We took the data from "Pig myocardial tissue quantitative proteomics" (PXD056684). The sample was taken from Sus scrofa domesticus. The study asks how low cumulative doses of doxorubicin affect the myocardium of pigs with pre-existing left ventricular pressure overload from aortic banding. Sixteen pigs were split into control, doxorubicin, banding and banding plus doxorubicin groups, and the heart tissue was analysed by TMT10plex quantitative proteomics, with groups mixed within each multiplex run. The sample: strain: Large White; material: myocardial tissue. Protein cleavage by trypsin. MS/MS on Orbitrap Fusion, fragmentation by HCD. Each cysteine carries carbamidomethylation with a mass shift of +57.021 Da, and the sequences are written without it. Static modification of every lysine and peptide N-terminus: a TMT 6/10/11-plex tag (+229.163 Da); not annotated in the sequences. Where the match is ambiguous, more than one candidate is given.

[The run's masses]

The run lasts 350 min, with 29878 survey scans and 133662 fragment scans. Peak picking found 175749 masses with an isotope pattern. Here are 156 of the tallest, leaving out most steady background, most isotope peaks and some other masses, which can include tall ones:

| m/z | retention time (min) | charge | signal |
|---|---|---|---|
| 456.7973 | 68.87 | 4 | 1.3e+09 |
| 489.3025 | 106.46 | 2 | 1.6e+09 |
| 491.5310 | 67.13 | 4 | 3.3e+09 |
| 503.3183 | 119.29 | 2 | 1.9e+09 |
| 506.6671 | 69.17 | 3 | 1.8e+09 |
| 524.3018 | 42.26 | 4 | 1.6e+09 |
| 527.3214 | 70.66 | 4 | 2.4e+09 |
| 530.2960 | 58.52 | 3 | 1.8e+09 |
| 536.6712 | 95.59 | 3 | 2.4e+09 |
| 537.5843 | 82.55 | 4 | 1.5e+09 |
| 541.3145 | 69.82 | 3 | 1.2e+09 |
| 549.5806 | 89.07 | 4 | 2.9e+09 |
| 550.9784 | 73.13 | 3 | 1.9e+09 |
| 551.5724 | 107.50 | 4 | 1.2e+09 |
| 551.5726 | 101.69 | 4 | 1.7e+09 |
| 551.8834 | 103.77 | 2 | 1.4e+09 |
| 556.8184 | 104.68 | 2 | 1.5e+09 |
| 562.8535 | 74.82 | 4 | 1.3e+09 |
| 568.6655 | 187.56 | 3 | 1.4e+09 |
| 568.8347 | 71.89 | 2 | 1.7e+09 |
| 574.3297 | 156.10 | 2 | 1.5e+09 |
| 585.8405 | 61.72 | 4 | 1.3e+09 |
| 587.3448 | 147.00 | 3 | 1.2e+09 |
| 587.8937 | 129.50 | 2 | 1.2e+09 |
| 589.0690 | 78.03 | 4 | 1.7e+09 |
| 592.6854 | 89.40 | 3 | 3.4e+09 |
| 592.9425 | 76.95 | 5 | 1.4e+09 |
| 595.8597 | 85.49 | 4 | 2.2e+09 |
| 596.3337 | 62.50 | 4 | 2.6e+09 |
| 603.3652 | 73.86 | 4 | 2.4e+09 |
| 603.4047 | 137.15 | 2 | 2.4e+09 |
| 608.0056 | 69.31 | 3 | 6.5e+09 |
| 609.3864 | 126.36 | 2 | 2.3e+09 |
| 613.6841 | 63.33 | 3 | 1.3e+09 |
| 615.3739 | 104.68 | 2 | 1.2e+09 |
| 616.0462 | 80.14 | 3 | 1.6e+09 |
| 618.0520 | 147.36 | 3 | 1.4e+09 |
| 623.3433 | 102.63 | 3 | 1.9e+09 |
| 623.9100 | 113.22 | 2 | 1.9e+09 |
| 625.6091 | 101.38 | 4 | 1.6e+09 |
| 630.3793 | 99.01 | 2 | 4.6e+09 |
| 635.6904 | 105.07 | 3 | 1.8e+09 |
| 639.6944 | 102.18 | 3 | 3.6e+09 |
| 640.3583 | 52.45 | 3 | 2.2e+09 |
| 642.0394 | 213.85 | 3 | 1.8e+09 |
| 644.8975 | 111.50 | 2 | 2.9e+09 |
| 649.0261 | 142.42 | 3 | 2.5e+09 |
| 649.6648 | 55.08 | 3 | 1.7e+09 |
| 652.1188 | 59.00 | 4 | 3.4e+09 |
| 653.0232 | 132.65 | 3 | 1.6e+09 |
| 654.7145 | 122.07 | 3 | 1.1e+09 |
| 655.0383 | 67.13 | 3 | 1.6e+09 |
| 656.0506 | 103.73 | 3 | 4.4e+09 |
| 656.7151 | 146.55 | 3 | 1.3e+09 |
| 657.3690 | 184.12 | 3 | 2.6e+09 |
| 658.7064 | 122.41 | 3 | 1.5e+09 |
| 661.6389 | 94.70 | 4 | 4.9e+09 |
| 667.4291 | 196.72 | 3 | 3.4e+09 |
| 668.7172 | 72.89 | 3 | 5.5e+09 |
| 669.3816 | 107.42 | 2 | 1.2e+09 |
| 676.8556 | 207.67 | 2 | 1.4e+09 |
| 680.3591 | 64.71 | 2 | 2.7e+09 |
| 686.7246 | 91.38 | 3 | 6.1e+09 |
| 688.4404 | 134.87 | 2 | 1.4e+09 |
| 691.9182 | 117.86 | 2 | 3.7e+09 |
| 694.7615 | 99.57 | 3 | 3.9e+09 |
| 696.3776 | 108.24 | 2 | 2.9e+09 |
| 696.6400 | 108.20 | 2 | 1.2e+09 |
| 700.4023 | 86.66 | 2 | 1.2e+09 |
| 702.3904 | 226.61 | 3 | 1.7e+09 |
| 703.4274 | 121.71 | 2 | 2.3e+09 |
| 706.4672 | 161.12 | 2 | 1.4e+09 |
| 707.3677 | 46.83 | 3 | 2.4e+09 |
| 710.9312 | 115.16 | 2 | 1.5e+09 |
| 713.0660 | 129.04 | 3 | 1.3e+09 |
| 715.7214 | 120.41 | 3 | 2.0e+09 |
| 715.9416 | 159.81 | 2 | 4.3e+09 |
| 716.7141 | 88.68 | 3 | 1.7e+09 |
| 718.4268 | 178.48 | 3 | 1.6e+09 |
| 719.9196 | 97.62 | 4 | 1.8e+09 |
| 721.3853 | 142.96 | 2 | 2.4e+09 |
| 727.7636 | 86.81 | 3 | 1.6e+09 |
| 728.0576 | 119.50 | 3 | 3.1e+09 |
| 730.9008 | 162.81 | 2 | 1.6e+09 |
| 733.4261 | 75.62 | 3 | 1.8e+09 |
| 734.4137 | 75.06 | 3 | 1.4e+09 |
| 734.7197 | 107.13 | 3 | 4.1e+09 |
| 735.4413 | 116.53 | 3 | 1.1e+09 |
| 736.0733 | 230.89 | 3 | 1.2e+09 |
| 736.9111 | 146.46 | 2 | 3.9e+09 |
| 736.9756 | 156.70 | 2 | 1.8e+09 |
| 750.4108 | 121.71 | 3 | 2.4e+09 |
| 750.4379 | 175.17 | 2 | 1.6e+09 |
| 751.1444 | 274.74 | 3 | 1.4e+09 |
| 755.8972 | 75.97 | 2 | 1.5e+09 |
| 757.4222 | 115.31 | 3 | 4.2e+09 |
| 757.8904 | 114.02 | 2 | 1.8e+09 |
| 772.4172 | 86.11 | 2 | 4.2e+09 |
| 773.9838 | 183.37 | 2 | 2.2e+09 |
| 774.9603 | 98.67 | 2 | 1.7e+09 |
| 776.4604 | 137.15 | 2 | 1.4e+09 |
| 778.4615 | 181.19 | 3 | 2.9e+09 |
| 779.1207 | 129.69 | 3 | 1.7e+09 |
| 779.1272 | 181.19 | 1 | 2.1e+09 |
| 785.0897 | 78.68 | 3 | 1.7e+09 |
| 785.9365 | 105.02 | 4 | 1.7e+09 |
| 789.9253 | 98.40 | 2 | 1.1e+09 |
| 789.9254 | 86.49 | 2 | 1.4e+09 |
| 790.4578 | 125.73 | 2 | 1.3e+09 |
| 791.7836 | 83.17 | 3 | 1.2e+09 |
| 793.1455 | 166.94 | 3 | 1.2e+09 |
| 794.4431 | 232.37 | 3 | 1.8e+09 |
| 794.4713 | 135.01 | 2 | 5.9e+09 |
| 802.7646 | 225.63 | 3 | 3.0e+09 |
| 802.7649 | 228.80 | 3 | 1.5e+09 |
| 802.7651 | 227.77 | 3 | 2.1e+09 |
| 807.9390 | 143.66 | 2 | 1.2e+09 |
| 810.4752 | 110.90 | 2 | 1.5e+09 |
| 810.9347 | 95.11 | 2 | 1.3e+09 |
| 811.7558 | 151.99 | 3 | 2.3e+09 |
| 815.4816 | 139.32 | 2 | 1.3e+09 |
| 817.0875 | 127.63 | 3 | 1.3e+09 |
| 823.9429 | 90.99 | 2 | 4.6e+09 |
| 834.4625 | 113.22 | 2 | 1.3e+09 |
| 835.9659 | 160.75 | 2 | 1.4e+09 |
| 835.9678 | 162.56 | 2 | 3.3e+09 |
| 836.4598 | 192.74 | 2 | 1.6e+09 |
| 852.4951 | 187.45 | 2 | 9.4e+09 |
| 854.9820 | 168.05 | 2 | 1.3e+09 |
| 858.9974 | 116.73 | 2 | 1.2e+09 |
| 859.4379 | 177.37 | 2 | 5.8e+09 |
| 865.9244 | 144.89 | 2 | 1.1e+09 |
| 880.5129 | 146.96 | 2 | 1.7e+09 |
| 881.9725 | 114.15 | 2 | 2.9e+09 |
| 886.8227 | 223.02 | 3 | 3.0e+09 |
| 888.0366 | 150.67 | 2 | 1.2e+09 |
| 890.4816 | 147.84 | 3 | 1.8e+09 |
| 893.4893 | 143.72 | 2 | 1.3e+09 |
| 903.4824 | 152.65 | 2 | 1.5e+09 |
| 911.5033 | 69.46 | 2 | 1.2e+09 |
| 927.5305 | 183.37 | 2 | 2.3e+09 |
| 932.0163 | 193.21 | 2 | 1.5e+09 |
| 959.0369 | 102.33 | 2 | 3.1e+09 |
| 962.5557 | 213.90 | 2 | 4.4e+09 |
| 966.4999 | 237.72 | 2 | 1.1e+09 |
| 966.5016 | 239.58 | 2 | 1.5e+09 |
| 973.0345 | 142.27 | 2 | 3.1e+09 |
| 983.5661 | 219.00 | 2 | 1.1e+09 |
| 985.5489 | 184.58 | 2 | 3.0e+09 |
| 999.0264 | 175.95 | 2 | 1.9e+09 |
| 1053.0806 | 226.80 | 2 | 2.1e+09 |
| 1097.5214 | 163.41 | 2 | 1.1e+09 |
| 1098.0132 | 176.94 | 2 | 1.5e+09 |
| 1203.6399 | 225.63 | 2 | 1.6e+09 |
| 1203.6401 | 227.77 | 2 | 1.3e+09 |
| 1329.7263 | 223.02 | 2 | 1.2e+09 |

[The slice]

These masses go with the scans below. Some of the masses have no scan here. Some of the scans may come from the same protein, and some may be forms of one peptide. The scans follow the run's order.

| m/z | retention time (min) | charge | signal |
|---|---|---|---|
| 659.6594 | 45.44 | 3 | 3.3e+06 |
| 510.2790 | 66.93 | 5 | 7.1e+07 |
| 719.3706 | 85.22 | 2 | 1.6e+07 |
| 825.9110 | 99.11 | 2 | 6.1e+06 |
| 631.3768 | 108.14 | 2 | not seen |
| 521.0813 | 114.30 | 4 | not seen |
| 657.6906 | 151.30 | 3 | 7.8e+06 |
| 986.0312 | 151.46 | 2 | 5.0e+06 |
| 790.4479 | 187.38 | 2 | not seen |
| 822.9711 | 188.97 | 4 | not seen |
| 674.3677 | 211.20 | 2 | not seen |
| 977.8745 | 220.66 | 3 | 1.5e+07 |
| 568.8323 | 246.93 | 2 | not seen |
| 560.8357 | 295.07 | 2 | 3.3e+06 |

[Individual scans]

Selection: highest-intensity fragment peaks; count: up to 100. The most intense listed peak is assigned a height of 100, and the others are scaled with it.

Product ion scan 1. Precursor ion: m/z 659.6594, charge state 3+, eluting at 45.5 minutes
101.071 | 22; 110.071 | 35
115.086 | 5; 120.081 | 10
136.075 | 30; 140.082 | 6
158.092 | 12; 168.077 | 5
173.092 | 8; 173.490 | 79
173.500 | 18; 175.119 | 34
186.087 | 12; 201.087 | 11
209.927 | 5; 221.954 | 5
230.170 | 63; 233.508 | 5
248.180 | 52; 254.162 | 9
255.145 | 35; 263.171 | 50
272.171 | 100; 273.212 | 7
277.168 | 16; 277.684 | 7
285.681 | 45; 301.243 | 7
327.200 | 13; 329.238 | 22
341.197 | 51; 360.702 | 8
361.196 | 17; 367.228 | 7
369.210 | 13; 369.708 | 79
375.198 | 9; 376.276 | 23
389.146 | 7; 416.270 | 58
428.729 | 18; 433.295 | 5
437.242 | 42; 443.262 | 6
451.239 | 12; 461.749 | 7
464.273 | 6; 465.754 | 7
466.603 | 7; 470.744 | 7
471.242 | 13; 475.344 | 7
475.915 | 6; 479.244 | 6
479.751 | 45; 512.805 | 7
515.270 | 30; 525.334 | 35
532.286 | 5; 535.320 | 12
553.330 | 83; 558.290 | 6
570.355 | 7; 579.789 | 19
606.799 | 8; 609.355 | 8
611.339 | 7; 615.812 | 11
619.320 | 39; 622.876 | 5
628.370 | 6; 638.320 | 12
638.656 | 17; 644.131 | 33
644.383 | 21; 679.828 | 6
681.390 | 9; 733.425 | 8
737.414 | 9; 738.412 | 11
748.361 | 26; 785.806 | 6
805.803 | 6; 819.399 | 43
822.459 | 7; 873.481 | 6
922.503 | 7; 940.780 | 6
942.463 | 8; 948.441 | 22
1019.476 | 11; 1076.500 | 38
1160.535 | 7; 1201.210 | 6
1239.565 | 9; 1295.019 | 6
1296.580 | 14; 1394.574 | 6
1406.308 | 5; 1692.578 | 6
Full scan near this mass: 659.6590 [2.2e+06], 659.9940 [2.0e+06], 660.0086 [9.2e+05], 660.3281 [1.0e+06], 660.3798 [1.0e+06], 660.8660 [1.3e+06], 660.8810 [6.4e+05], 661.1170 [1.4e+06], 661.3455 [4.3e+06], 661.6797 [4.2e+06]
ID: VSHQGYGAEAEFAEPR
How sure: 99%
Close rivals: nothing close
Interpreted peaks:
- Imm-Q, 101.07
- Imm-H, 110.07
- Imm-F, 120.08
- Imm-Y, 136.08
- y1-NH3, 158.09
- AE-CO internal, 173.09
- y1, 175.12
- QG internal, 186.09
- AE internal, 201.09
- intact tag, 230.17
- y2-H2O, 254.16
- y2-NH3, 255.15
- y2, 272.17
- b3(2+), 277.17
- a1, 301.24
- b1, 329.24
- b4(2+), 341.20
- b5-H2O(2+), 360.70
- b5-NH3(2+), 361.20
- b5(2+), 369.71
- b2, 416.27
- b6(2+), 451.24
- b7-H2O(2+), 470.74
- b7-NH3(2+), 471.24
- b7(2+), 479.75
- b8(2+), 515.27
- a3, 525.33
- b3-H2O, 535.32
- b3, 553.33
- b9(2+), 579.79
- b10-NH3(2+), 606.80
- y5, 619.32
- b11(2+), 679.83
- b4, 681.39
- b5, 738.41
- y6, 748.36
- y7, 819.40
- y8, 948.44
- y9, 1019.48
- y10, 1076.50
- y11, 1239.57
- y12, 1296.58

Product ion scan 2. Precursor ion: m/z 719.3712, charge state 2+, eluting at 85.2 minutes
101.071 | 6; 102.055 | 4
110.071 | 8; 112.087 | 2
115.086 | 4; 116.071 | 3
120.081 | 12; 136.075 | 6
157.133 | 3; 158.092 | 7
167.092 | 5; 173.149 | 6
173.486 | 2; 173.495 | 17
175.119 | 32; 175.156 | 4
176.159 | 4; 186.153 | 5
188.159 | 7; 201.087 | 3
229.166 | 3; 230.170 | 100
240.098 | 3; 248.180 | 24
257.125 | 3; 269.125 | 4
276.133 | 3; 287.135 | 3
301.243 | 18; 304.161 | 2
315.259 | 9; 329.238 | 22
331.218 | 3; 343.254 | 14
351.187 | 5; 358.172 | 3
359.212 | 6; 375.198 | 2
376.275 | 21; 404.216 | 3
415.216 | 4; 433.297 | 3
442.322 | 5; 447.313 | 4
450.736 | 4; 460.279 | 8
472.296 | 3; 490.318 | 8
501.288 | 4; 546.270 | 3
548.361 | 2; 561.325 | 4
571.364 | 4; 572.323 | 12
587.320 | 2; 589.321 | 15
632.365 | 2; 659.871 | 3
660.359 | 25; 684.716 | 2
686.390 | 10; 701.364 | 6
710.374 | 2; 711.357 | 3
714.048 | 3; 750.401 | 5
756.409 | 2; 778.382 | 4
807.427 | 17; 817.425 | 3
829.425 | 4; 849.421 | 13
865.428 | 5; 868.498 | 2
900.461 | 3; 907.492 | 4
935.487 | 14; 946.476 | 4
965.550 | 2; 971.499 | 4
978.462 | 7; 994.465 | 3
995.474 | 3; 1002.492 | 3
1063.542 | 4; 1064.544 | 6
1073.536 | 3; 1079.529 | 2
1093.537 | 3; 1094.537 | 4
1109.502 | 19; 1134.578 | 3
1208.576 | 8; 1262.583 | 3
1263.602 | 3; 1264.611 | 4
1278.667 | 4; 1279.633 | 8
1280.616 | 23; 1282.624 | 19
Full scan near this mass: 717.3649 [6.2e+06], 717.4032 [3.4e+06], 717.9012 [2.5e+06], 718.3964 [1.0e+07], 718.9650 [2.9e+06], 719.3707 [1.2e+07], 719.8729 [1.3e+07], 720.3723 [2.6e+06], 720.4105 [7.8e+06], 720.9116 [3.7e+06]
ID: VMEAFQQAER
How sure: 99%
Close rivals: nothing close
Interpreted peaks:
- Imm-Q, 101.07
- Imm-E, 102.06
- Imm-R-NH3, 112.09
- Imm-F, 120.08
- y1-NH3, 158.09
- y1, 175.12
- intact tag, 230.17
- y2-NH3, 287.14
- a1, 301.24
- y2, 304.16
- b1, 329.24
- y3-NH3, 358.17
- y3, 375.20
- b2, 460.28
- a3, 561.33
- b3, 589.32
- a4, 632.37
- b4, 660.36
- y6, 778.38
- b5, 807.43
- y7, 849.42
- a6, 907.49
- b6, 935.49
- y8, 978.46
- b7, 1063.54
- b7 M+1, 1064.54
- y9, 1109.50
- b8, 1134.58
Likely also present: LVEDMENK/2 at m/z 718.40, with y1 376.28, b2 442.32, y2 490.32, b3 571.36, b4 686.39, y4 750.40, y5 865.43, b6 946.48, y6 994.47, y7 1093.54

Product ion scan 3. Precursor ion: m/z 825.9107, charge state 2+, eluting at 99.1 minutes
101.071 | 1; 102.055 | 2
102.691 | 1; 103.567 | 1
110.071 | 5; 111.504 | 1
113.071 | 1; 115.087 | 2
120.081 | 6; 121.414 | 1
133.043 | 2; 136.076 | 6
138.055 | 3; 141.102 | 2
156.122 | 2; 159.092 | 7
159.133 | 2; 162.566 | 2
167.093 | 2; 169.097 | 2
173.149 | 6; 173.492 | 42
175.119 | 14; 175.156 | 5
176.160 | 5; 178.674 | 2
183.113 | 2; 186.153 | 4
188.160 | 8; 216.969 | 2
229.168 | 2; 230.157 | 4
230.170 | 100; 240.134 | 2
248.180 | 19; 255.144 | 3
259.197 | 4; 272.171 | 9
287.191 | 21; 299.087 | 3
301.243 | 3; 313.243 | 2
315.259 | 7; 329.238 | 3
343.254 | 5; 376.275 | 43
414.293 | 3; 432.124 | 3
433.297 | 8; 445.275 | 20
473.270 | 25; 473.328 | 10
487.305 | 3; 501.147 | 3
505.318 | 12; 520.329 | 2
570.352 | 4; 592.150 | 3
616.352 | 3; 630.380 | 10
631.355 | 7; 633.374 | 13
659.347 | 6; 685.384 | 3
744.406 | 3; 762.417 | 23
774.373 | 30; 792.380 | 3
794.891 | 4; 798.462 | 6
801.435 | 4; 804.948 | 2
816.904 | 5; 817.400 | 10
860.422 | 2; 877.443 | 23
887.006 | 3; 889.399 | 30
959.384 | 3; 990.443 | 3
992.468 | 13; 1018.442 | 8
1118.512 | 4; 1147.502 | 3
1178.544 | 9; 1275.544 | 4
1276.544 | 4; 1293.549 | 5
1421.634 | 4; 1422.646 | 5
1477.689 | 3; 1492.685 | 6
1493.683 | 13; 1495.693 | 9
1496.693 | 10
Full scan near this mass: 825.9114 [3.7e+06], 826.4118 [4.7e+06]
ID: GWWDDEQEK
How sure: 99%
Close rivals: nothing close
Interpreted peaks:
- Imm-Q, 101.07
- Imm-E, 102.06
- Imm-W, 159.09
- intact tag, 230.17
- a1, 259.20
- b1, 287.19
- y1, 376.28
- a2, 445.28
- b2, 473.27
- y2-H2O, 487.31
- y2, 505.32
- y3-NH3, 616.35
- a3, 631.36
- y3, 633.37
- b3, 659.35
- y4-H2O, 744.41
- y4, 762.42
- b4, 774.37
- precursor-H2O(2+), 816.90
- precursor-NH3(2+), 817.40
- y5-NH3, 860.42
- y5, 877.44
- b5, 889.40
- a6, 990.44
- y6, 992.47
- b6, 1018.44
- y7, 1178.54
- b8, 1275.54
- b8 M+1, 1276.54

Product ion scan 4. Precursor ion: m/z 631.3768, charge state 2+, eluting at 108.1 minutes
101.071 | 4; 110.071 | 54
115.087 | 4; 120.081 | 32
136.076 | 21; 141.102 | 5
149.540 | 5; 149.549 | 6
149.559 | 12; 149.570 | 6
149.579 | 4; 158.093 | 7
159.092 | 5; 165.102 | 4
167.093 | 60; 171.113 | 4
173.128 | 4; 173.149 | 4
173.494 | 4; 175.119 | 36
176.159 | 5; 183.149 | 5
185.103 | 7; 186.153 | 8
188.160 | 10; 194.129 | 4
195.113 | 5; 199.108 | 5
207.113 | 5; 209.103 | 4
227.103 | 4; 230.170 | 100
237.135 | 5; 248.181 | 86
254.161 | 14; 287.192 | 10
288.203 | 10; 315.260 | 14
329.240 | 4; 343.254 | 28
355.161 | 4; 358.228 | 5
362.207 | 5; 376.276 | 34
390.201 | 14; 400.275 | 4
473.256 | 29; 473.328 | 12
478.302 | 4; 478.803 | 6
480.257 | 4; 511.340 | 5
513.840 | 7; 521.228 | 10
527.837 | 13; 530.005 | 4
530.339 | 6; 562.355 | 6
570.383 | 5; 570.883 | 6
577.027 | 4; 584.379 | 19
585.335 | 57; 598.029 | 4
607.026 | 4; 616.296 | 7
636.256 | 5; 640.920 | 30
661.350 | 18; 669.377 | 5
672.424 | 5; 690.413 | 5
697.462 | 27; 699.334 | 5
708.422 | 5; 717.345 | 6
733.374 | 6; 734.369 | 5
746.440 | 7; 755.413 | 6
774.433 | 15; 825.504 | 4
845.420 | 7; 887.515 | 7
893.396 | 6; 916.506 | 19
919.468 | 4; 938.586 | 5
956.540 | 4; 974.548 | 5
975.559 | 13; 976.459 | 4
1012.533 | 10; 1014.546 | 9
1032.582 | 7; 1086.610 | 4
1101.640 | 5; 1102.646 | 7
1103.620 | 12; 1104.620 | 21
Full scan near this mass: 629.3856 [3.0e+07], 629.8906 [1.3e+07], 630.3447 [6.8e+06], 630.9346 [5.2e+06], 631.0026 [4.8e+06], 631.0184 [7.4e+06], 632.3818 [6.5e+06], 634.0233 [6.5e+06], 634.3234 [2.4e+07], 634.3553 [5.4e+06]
ID: GPGYGILSIR
How sure: 90%
Close rivals: nothing close
Interpreted peaks:
- Imm-Y, 136.08
- y1-NH3, 158.09
- y1, 175.12
- intact tag, 230.17
- b1, 287.19
- y2, 288.20
- y5-NH3, 584.38
- b5, 661.35
- a6, 746.44
- b6, 774.43
- b7, 887.52
- b8-H2O, 956.54
- b8, 974.55
- y9, 975.56

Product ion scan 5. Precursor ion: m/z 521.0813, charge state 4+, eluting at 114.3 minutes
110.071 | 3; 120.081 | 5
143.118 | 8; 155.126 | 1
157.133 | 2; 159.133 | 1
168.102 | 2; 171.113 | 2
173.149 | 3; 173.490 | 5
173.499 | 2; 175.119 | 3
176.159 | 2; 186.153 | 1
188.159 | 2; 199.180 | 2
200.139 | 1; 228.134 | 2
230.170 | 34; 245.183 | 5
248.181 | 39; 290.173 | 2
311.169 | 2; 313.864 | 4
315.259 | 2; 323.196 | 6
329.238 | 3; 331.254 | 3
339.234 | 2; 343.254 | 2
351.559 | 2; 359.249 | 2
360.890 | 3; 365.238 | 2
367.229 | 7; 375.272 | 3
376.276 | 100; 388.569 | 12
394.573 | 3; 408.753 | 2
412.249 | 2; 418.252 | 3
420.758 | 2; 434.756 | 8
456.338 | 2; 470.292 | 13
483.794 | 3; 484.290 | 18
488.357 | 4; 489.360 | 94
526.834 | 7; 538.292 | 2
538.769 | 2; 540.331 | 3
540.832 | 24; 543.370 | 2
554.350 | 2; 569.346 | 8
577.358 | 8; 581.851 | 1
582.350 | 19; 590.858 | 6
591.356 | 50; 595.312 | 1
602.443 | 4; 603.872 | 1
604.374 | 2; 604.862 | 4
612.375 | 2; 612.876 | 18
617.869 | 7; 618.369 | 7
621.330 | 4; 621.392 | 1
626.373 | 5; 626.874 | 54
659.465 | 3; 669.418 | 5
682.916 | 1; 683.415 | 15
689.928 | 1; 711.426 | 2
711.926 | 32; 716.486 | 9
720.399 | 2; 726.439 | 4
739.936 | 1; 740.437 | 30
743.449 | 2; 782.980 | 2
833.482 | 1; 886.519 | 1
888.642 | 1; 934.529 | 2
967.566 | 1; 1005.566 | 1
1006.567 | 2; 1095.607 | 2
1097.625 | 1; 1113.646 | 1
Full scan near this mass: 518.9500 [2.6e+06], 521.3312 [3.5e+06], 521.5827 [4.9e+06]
ID: VSAGHTP[Oxidation]LKNLIK
How sure: 35%
Close rivals: nothing close
Interpreted peaks:
- Imm-H, 110.07
- intact tag, 230.17
- y2(2+), 245.18
- b1, 329.24
- y1-NH3, 359.25
- y1, 376.28
- y2, 489.36
- b12(3+), 569.35
- y3, 602.44
- b9(2+), 683.42
- y4, 716.49
- b10(2+), 740.44

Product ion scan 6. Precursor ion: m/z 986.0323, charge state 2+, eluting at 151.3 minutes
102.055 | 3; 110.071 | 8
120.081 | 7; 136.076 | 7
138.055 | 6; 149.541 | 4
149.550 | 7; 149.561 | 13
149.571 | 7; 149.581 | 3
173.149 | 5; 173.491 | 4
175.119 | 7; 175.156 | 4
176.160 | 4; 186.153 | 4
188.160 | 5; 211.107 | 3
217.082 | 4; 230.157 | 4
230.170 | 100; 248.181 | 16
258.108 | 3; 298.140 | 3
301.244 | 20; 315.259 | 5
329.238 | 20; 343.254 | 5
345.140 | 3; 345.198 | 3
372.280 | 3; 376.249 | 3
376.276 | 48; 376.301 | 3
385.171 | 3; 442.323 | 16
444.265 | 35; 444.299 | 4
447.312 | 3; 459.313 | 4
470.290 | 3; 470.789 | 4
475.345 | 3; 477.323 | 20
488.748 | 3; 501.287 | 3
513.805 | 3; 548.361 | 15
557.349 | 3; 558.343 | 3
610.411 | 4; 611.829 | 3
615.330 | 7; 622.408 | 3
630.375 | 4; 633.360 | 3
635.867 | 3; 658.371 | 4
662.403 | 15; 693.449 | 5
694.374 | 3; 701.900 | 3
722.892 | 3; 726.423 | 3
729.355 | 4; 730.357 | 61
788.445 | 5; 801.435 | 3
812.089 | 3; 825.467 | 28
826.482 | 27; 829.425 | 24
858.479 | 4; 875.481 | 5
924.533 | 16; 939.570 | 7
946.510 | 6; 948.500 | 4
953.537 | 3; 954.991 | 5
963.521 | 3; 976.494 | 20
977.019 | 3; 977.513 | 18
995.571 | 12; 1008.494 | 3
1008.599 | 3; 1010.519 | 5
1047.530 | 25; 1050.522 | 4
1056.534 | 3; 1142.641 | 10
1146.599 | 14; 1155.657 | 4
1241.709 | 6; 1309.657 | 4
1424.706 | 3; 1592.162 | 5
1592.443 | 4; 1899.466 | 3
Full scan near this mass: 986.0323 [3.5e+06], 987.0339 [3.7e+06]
ID: VDGNDVFAVYNATK
How sure: 99%
Close rivals: nothing close
Interpreted peaks:
- Imm-F, 120.08
- Imm-Y, 136.08
- intact tag, 230.17
- a1, 301.24
- b1, 329.24
- y1, 376.28
- b2, 444.27
- y2-H2O, 459.31
- y2, 477.32
- b3, 501.29
- y3, 548.36
- b4, 615.33
- y4, 662.40
- b5, 730.36
- a6, 801.44
- y5, 825.47
- b6, 829.43
- y6, 924.53
- a7, 948.50
- b7, 976.49
- precursor-H2O(2+), 977.02
- precursor-NH3(2+), 977.51
- y7, 995.57
- b8, 1047.53
- y8, 1142.64
- b9, 1146.60
- y9, 1241.71
- b10, 1309.66

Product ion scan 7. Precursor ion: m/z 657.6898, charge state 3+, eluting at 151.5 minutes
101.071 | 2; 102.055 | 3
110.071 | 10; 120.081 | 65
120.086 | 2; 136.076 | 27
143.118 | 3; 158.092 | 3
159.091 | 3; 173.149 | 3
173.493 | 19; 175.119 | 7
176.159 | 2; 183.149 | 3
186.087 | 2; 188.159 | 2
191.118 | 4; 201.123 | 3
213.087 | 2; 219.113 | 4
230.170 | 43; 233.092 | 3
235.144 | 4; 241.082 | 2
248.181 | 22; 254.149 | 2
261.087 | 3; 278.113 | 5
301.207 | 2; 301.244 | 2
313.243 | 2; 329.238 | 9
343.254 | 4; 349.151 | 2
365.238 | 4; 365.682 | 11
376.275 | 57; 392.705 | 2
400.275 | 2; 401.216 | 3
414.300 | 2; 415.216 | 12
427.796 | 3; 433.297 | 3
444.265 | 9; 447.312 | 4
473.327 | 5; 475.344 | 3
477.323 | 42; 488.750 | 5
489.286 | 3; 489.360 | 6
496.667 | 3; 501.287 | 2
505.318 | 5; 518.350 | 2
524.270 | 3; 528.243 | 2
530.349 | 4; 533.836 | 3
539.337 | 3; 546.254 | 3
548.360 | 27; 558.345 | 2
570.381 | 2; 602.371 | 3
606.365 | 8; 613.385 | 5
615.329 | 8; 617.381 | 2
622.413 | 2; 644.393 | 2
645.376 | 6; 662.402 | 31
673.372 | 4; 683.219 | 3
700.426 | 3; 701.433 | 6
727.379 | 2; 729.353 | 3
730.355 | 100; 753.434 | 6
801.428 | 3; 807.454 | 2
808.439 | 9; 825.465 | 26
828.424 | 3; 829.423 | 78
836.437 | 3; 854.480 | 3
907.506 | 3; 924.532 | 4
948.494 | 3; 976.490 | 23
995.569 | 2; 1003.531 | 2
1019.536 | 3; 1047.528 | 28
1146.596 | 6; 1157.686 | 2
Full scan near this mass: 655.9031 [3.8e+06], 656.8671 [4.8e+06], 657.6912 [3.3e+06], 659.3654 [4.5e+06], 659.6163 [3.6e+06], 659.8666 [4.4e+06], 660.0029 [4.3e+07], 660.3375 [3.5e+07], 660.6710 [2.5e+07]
Same neutral mass as scan 6, in a different charge state and at about the same time. Recurring here: scan 6's b9, y1, y2, y3, y4, y5, y6 and y7.
ID: VDGNDVFAVYNATK
How sure: 99%
Close rivals: nothing close
Interpreted peaks:
- Imm-F, 120.08
- Imm-Y, 136.08
- NA-CO internal, 158.09
- NA internal, 186.09
- FA-CO internal, 191.12
- FA internal, 219.11
- intact tag, 230.17
- YN internal, 278.11
- a1, 301.24
- b1, 329.24
- YNA internal, 349.15
- y1, 376.28
- b2, 444.27
- y2, 477.32
- y7-H2O(2+), 489.29
- b3, 501.29
- y3-H2O, 530.35
- y3, 548.36
- b4, 615.33
- y4-H2O, 644.39
- y4-NH3, 645.38
- y4, 662.40
- y11-NH3(2+), 727.38
- b5, 730.36
- a6, 801.43
- y5-H2O, 807.45
- y5-NH3, 808.44
- y5, 825.47
- b6, 829.42
- y6-NH3, 907.51
- y6, 924.53
- a7, 948.49
- b7, 976.49
- y7, 995.57
- a8, 1019.54
- b8, 1047.53
- b9, 1146.60

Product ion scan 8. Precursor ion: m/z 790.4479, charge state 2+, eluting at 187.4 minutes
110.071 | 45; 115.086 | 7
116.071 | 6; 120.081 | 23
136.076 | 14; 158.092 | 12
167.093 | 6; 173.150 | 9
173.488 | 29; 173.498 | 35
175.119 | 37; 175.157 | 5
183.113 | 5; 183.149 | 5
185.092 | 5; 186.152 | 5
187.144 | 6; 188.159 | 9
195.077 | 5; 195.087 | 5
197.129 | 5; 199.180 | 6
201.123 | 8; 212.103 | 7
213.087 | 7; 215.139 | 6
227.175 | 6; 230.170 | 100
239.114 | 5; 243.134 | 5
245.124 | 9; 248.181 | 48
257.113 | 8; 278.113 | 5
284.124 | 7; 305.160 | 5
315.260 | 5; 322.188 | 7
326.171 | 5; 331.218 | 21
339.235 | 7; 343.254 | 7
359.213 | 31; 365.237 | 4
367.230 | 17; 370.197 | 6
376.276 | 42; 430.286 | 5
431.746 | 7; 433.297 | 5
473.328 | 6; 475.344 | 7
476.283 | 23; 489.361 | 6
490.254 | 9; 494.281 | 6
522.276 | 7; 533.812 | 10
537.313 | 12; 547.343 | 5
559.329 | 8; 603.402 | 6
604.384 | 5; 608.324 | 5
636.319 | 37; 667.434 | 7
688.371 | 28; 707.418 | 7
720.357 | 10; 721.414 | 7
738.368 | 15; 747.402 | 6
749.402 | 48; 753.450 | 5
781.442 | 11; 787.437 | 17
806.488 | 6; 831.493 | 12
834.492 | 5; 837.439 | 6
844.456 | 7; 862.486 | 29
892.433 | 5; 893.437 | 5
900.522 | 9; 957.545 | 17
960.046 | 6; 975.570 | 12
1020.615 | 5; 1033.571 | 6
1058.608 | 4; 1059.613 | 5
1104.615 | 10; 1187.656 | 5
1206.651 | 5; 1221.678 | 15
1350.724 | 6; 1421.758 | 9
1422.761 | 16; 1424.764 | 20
ID: EYNILLETLSR
How sure: 99%
Close rivals: nothing close
Interpreted peaks:
- Imm-Y, 136.08
- y1-NH3, 158.09
- y1, 175.12
- intact tag, 230.17
- y2-NH3, 245.12
- a1, 331.22
- b1, 359.21
- y4, 476.28
- a2, 494.28
- b2, 522.28
- a3, 608.32
- b3, 636.32
- b4, 749.40
- precursor-H2O(2+), 781.44
- y7, 831.49
- a5, 834.49
- b5, 862.49
- b6, 975.57
- b7, 1104.62
- b8-H2O, 1187.66
- y10, 1221.68

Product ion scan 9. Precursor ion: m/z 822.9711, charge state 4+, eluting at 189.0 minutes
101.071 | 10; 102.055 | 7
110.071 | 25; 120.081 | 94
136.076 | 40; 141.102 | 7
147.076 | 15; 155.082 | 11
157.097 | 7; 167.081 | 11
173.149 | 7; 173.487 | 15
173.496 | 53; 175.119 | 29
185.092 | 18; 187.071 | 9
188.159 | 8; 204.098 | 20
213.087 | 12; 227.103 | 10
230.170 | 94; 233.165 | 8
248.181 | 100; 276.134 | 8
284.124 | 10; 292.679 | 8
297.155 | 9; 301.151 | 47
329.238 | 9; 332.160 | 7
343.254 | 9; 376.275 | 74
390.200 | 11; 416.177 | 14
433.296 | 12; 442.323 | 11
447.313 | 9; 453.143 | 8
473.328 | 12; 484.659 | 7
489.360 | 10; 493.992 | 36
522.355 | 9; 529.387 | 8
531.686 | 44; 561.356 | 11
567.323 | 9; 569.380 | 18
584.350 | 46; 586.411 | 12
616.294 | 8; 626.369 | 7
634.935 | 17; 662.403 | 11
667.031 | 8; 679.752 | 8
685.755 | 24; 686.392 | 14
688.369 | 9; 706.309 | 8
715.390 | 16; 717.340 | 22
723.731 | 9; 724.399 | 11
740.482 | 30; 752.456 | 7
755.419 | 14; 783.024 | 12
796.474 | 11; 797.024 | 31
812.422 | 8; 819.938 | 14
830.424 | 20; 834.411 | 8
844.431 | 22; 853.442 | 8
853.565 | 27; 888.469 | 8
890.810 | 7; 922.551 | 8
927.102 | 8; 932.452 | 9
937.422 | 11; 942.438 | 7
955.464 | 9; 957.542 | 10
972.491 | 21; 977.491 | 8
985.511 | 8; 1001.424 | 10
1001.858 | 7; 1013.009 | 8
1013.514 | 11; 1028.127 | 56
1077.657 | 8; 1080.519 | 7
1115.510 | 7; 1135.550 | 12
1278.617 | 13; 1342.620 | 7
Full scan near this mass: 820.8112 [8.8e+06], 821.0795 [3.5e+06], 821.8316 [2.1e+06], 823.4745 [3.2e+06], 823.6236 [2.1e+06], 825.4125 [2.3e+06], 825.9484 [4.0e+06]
ID: KLKPNPNLLFSDVYQEMPAQLR
How sure: 98%
Close rivals: nothing close
Interpreted peaks:
- Imm-Q, 101.07
- Imm-E, 102.06
- Imm-F, 120.08
- Imm-Y, 136.08
- y1, 175.12
- intact tag, 230.17
- y5(2+), 292.68
- PAQ internal, 297.16
- b7(3+), 493.99
- b3(2+), 529.39
- b8(3+), 531.69
- y5-NH3, 567.32
- b9(3+), 569.38
- y5, 584.35
- b5(2+), 634.94
- b12(3+), 685.76
- y6, 715.39
- b7(2+), 740.48
- b8(2+), 797.02
- y7, 844.43
- b9(2+), 853.57
- b10(2+), 927.10
- y8-NH3, 955.46
- y8, 972.49
- b12(2+), 1028.13
- b13(2+), 1077.66
- y9, 1135.55

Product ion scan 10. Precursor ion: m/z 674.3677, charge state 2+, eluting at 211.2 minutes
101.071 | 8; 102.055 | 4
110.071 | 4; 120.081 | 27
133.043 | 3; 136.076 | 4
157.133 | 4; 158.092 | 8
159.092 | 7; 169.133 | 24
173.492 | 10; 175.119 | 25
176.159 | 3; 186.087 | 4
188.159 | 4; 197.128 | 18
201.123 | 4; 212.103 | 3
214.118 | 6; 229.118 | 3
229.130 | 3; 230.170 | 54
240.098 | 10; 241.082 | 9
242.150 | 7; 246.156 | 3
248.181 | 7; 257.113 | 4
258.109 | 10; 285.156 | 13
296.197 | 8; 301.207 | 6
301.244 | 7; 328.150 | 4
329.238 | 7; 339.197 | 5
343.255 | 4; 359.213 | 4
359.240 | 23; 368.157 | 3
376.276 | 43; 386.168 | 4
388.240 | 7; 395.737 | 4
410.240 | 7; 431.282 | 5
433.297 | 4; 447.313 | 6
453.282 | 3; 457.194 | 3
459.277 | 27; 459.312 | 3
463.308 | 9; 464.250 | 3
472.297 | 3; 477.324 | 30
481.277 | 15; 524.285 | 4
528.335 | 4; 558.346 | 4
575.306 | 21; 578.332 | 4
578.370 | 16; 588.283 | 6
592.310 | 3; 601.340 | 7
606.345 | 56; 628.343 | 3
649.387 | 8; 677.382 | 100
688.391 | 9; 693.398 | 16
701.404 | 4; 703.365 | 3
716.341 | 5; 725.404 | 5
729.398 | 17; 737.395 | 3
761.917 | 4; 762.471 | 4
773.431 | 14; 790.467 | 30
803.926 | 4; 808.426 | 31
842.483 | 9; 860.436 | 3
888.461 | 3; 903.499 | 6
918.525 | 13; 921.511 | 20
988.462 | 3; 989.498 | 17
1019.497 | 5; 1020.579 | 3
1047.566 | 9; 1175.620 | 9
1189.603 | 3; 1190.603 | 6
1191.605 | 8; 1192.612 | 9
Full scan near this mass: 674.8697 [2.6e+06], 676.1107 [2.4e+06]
ID: VMDLWDLAR
How sure: 90%
Close rivals: nothing close
Interpreted peaks:
- y1-NH3, 158.09
- Imm-W, 159.09
- y1, 175.12
- y2-NH3, 229.13
- intact tag, 230.17
- y2, 246.16
- a1, 301.24
- b1, 329.24
- y3, 359.24
- b3, 575.31
- b4, 688.39
- y6, 773.43
- y7, 888.46
- b6, 989.50
- y8, 1019.50

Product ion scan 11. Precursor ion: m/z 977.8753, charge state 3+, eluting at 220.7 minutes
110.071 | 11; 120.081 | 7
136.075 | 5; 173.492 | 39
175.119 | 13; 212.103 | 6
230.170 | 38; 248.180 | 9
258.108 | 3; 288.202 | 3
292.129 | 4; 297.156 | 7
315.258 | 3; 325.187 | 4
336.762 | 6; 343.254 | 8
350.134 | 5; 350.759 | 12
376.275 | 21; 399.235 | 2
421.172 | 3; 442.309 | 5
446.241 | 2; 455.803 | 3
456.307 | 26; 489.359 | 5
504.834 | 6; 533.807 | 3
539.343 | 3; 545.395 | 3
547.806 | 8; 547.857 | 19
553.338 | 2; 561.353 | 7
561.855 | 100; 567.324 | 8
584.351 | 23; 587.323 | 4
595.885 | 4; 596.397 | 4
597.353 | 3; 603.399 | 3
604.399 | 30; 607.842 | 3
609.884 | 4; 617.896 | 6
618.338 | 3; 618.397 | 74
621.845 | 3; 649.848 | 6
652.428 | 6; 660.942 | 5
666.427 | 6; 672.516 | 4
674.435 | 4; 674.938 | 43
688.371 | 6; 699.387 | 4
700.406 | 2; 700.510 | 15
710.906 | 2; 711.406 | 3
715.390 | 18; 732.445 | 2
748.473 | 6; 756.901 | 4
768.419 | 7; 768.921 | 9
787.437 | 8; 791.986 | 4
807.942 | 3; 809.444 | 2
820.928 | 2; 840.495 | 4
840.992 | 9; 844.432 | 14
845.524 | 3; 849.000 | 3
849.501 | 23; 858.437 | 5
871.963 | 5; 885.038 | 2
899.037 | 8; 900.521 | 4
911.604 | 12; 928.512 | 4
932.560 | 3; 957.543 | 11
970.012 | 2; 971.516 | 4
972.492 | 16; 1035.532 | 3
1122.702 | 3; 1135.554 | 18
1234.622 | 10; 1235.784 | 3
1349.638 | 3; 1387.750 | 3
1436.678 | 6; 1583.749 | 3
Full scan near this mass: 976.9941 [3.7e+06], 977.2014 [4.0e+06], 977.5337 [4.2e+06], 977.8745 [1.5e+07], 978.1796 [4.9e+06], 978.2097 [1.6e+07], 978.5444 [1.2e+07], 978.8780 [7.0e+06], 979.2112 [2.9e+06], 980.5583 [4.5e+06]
Compared with scan 9, the neutral mass is about 357.25 Da lighter. Recurring here: that scan's y1, y5, y6, y7, y8 and y9. Shifted by that mass, divided by the ion's charge: scan 9's b3(2+) to 350.76 (b2(2+) here), b5(2+) to 456.31 (b4(2+) here), b7(2+) to 561.86 (b6(2+) here), b8(2+) to 618.40 (b7(2+) here), b9(2+) to 674.94 (b8(2+) here).
ID: LKPNPNLLFSDVYQEMPAQLR
How sure: 99%
Close rivals: nothing close
Interpreted peaks:
- Imm-F, 120.08
- Imm-Y, 136.08
- y1, 175.12
- PN internal, 212.10
- intact tag, 230.17
- QE internal, 258.11
- y2, 288.20
- YQ internal, 292.13
- PAQ internal, 297.16
- a1, 315.26
- PNL internal, 325.19
- b1, 343.25
- FSD internal, 350.13
- b2(2+), 350.76
- y3-NH3, 399.24
- YQE internal, 421.17
- b4(2+), 456.31
- b5(2+), 504.83
- b6-NH3(2+), 553.34
- b6(2+), 561.86
- y5-NH3, 567.32
- y5, 584.35
- b7-NH3(2+), 609.88
- b7(2+), 618.40
- b8-NH3(2+), 666.43
- a2, 672.52
- b8(2+), 674.94
- b2, 700.51
- y6, 715.39
- b9(2+), 748.47
- b10(2+), 791.99
- b11-H2O(2+), 840.50
- b11-NH3(2+), 840.99
- y7, 844.43
- b11(2+), 849.50
- b12(2+), 899.04
- b4, 911.60
- y8, 972.49
- b6, 1122.70
- y9, 1135.55
- y10, 1234.62
- b7, 1235.78
- y11, 1349.64
- y12, 1436.68
- y13, 1583.75
Likely also present: TVEEVLGHFGVNESTGLSLEQVK/3 at m/z 977.53, with y1 376.28, y3 603.40, b4 688.37, y4 732.45, b5 787.44, y5 845.52, b6 900.52, y6 932.56, b7 957.54

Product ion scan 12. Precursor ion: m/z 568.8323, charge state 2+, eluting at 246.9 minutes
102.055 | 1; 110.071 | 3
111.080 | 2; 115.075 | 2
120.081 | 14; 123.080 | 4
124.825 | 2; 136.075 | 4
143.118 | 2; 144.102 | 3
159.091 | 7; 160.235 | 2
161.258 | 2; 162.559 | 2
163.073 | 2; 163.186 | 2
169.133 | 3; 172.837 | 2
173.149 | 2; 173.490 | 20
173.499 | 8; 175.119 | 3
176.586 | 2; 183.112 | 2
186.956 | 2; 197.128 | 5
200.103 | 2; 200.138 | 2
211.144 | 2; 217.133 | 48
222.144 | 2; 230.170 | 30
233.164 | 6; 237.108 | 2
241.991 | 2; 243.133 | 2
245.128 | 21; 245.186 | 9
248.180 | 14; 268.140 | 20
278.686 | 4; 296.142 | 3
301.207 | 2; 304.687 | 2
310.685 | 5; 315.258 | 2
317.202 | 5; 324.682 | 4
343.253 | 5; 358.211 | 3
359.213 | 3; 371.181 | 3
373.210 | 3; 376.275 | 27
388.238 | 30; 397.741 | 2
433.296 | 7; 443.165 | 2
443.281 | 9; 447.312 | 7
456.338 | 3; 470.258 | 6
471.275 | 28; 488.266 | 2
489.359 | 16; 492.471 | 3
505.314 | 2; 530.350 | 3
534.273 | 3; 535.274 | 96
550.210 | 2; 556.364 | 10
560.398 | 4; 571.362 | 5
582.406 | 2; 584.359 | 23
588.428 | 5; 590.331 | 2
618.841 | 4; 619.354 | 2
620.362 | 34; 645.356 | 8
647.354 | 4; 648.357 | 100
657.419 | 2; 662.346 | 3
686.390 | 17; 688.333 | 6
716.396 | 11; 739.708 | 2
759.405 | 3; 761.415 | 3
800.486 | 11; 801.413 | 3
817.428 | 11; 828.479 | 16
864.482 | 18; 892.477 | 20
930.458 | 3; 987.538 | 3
ID: SAM[Oxidation]IPFIL
How sure: 95%
Close rivals: nothing close
Interpreted peaks:
- Imm-F, 120.08
- intact tag, 230.17
- y2, 245.19
- b1, 317.20
- IPF internal, 358.21
- b2, 388.24
- b3-CH4SO, 471.28
- b3, 535.27
- b4-CH4SO, 584.36
- a4, 620.36
- b4, 648.36
- b6-CH4SO, 828.48
- a6, 864.48
- b6, 892.48

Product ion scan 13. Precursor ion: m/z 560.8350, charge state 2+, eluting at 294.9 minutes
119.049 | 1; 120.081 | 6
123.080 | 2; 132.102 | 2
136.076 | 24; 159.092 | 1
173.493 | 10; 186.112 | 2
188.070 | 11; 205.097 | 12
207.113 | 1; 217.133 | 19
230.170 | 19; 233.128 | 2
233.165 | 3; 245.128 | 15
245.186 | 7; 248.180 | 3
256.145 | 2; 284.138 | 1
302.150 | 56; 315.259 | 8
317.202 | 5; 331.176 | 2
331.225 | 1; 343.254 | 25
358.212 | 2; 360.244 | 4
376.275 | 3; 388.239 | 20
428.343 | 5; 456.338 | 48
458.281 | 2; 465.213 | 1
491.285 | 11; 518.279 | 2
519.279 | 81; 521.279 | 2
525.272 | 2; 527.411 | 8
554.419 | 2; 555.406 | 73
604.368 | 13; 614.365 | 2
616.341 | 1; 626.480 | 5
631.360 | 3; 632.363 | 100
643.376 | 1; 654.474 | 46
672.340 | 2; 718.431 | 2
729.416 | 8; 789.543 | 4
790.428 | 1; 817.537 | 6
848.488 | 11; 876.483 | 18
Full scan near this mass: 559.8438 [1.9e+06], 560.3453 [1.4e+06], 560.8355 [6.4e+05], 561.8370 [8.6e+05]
Compared with scan 12, this peptide measures about 15.99 Da lighter. The peaks in common include that scan's b1, b2 and y2. Shifted by that mass: scan 12's b3 to 519.28, b4 to 632.36, b6 to 876.48.
ID: SAMIPFIL
How sure: 99%
Close rivals: nothing close
Interpreted peaks:
- Imm-F, 120.08
- y1, 132.10
- intact tag, 230.17
- y2, 245.19
- b1, 317.20
- IPF internal, 358.21
- a2, 360.24
- b2, 388.24
- a3, 491.29
- b3, 519.28
- a4, 604.37
- b4, 632.36
- b5, 729.42
- a6, 848.49
- b6, 876.48

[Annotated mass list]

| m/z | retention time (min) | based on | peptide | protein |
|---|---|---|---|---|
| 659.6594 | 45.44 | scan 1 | VSHQGYGAEAEFAEPR | LDL receptor related protein associated protein 1 (A0A8D0T9E3) |
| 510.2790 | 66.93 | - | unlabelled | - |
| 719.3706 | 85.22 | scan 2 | VMEAFQQAER | TMEM91 |
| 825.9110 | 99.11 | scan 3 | GWWDDEQEK | TMEM91 |
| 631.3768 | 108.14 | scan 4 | GPGYGILSIR | TMEM91 |
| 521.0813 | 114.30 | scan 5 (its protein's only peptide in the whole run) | VSAGHTP[Oxidation]LKNLIK (only a guess) | TECRL, if the peptide is right (rests on one peptide) |
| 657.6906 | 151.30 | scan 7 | VDGNDVFAVYNATK | TMEM91 |
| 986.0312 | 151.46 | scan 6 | VDGNDVFAVYNATK | TMEM91 |
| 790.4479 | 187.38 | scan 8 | EYNILLETLSR | LDL receptor related protein associated protein 1 (A0A8D0T9E3) |
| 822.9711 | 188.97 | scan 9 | KLKPNPNLLFSDVYQEMPAQLR | TMEM91 |
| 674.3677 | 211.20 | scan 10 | VMDLWDLAR | LDL receptor related protein associated protein 1 (A0A8D0T9E3) |
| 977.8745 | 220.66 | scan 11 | LKPNPNLLFSDVYQEMPAQLR | TMEM91 |
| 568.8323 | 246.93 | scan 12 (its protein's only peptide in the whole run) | SAM[Oxidation]IPFIL | TECRL (rests on one peptide) |
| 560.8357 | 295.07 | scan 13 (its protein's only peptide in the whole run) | SAMIPFIL | TECRL (rests on one peptide) |

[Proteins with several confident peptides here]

- Scans 1, 8 and 10: 3 peptides of LDL receptor related protein associated protein 1 (A0A8D0T9E3). These scans cover residues 184-194 and 240-264 of its 495 residues.
- Scans 2, 3, 4, 6, 7, 9 and 11: 6 peptides of 2-oxoisovalerate dehydrogenase subunit alpha (TMEM91, A0A8D1LSX8). These scans cover residues 405-428, 489-497 and 507-538 of its 562 residues.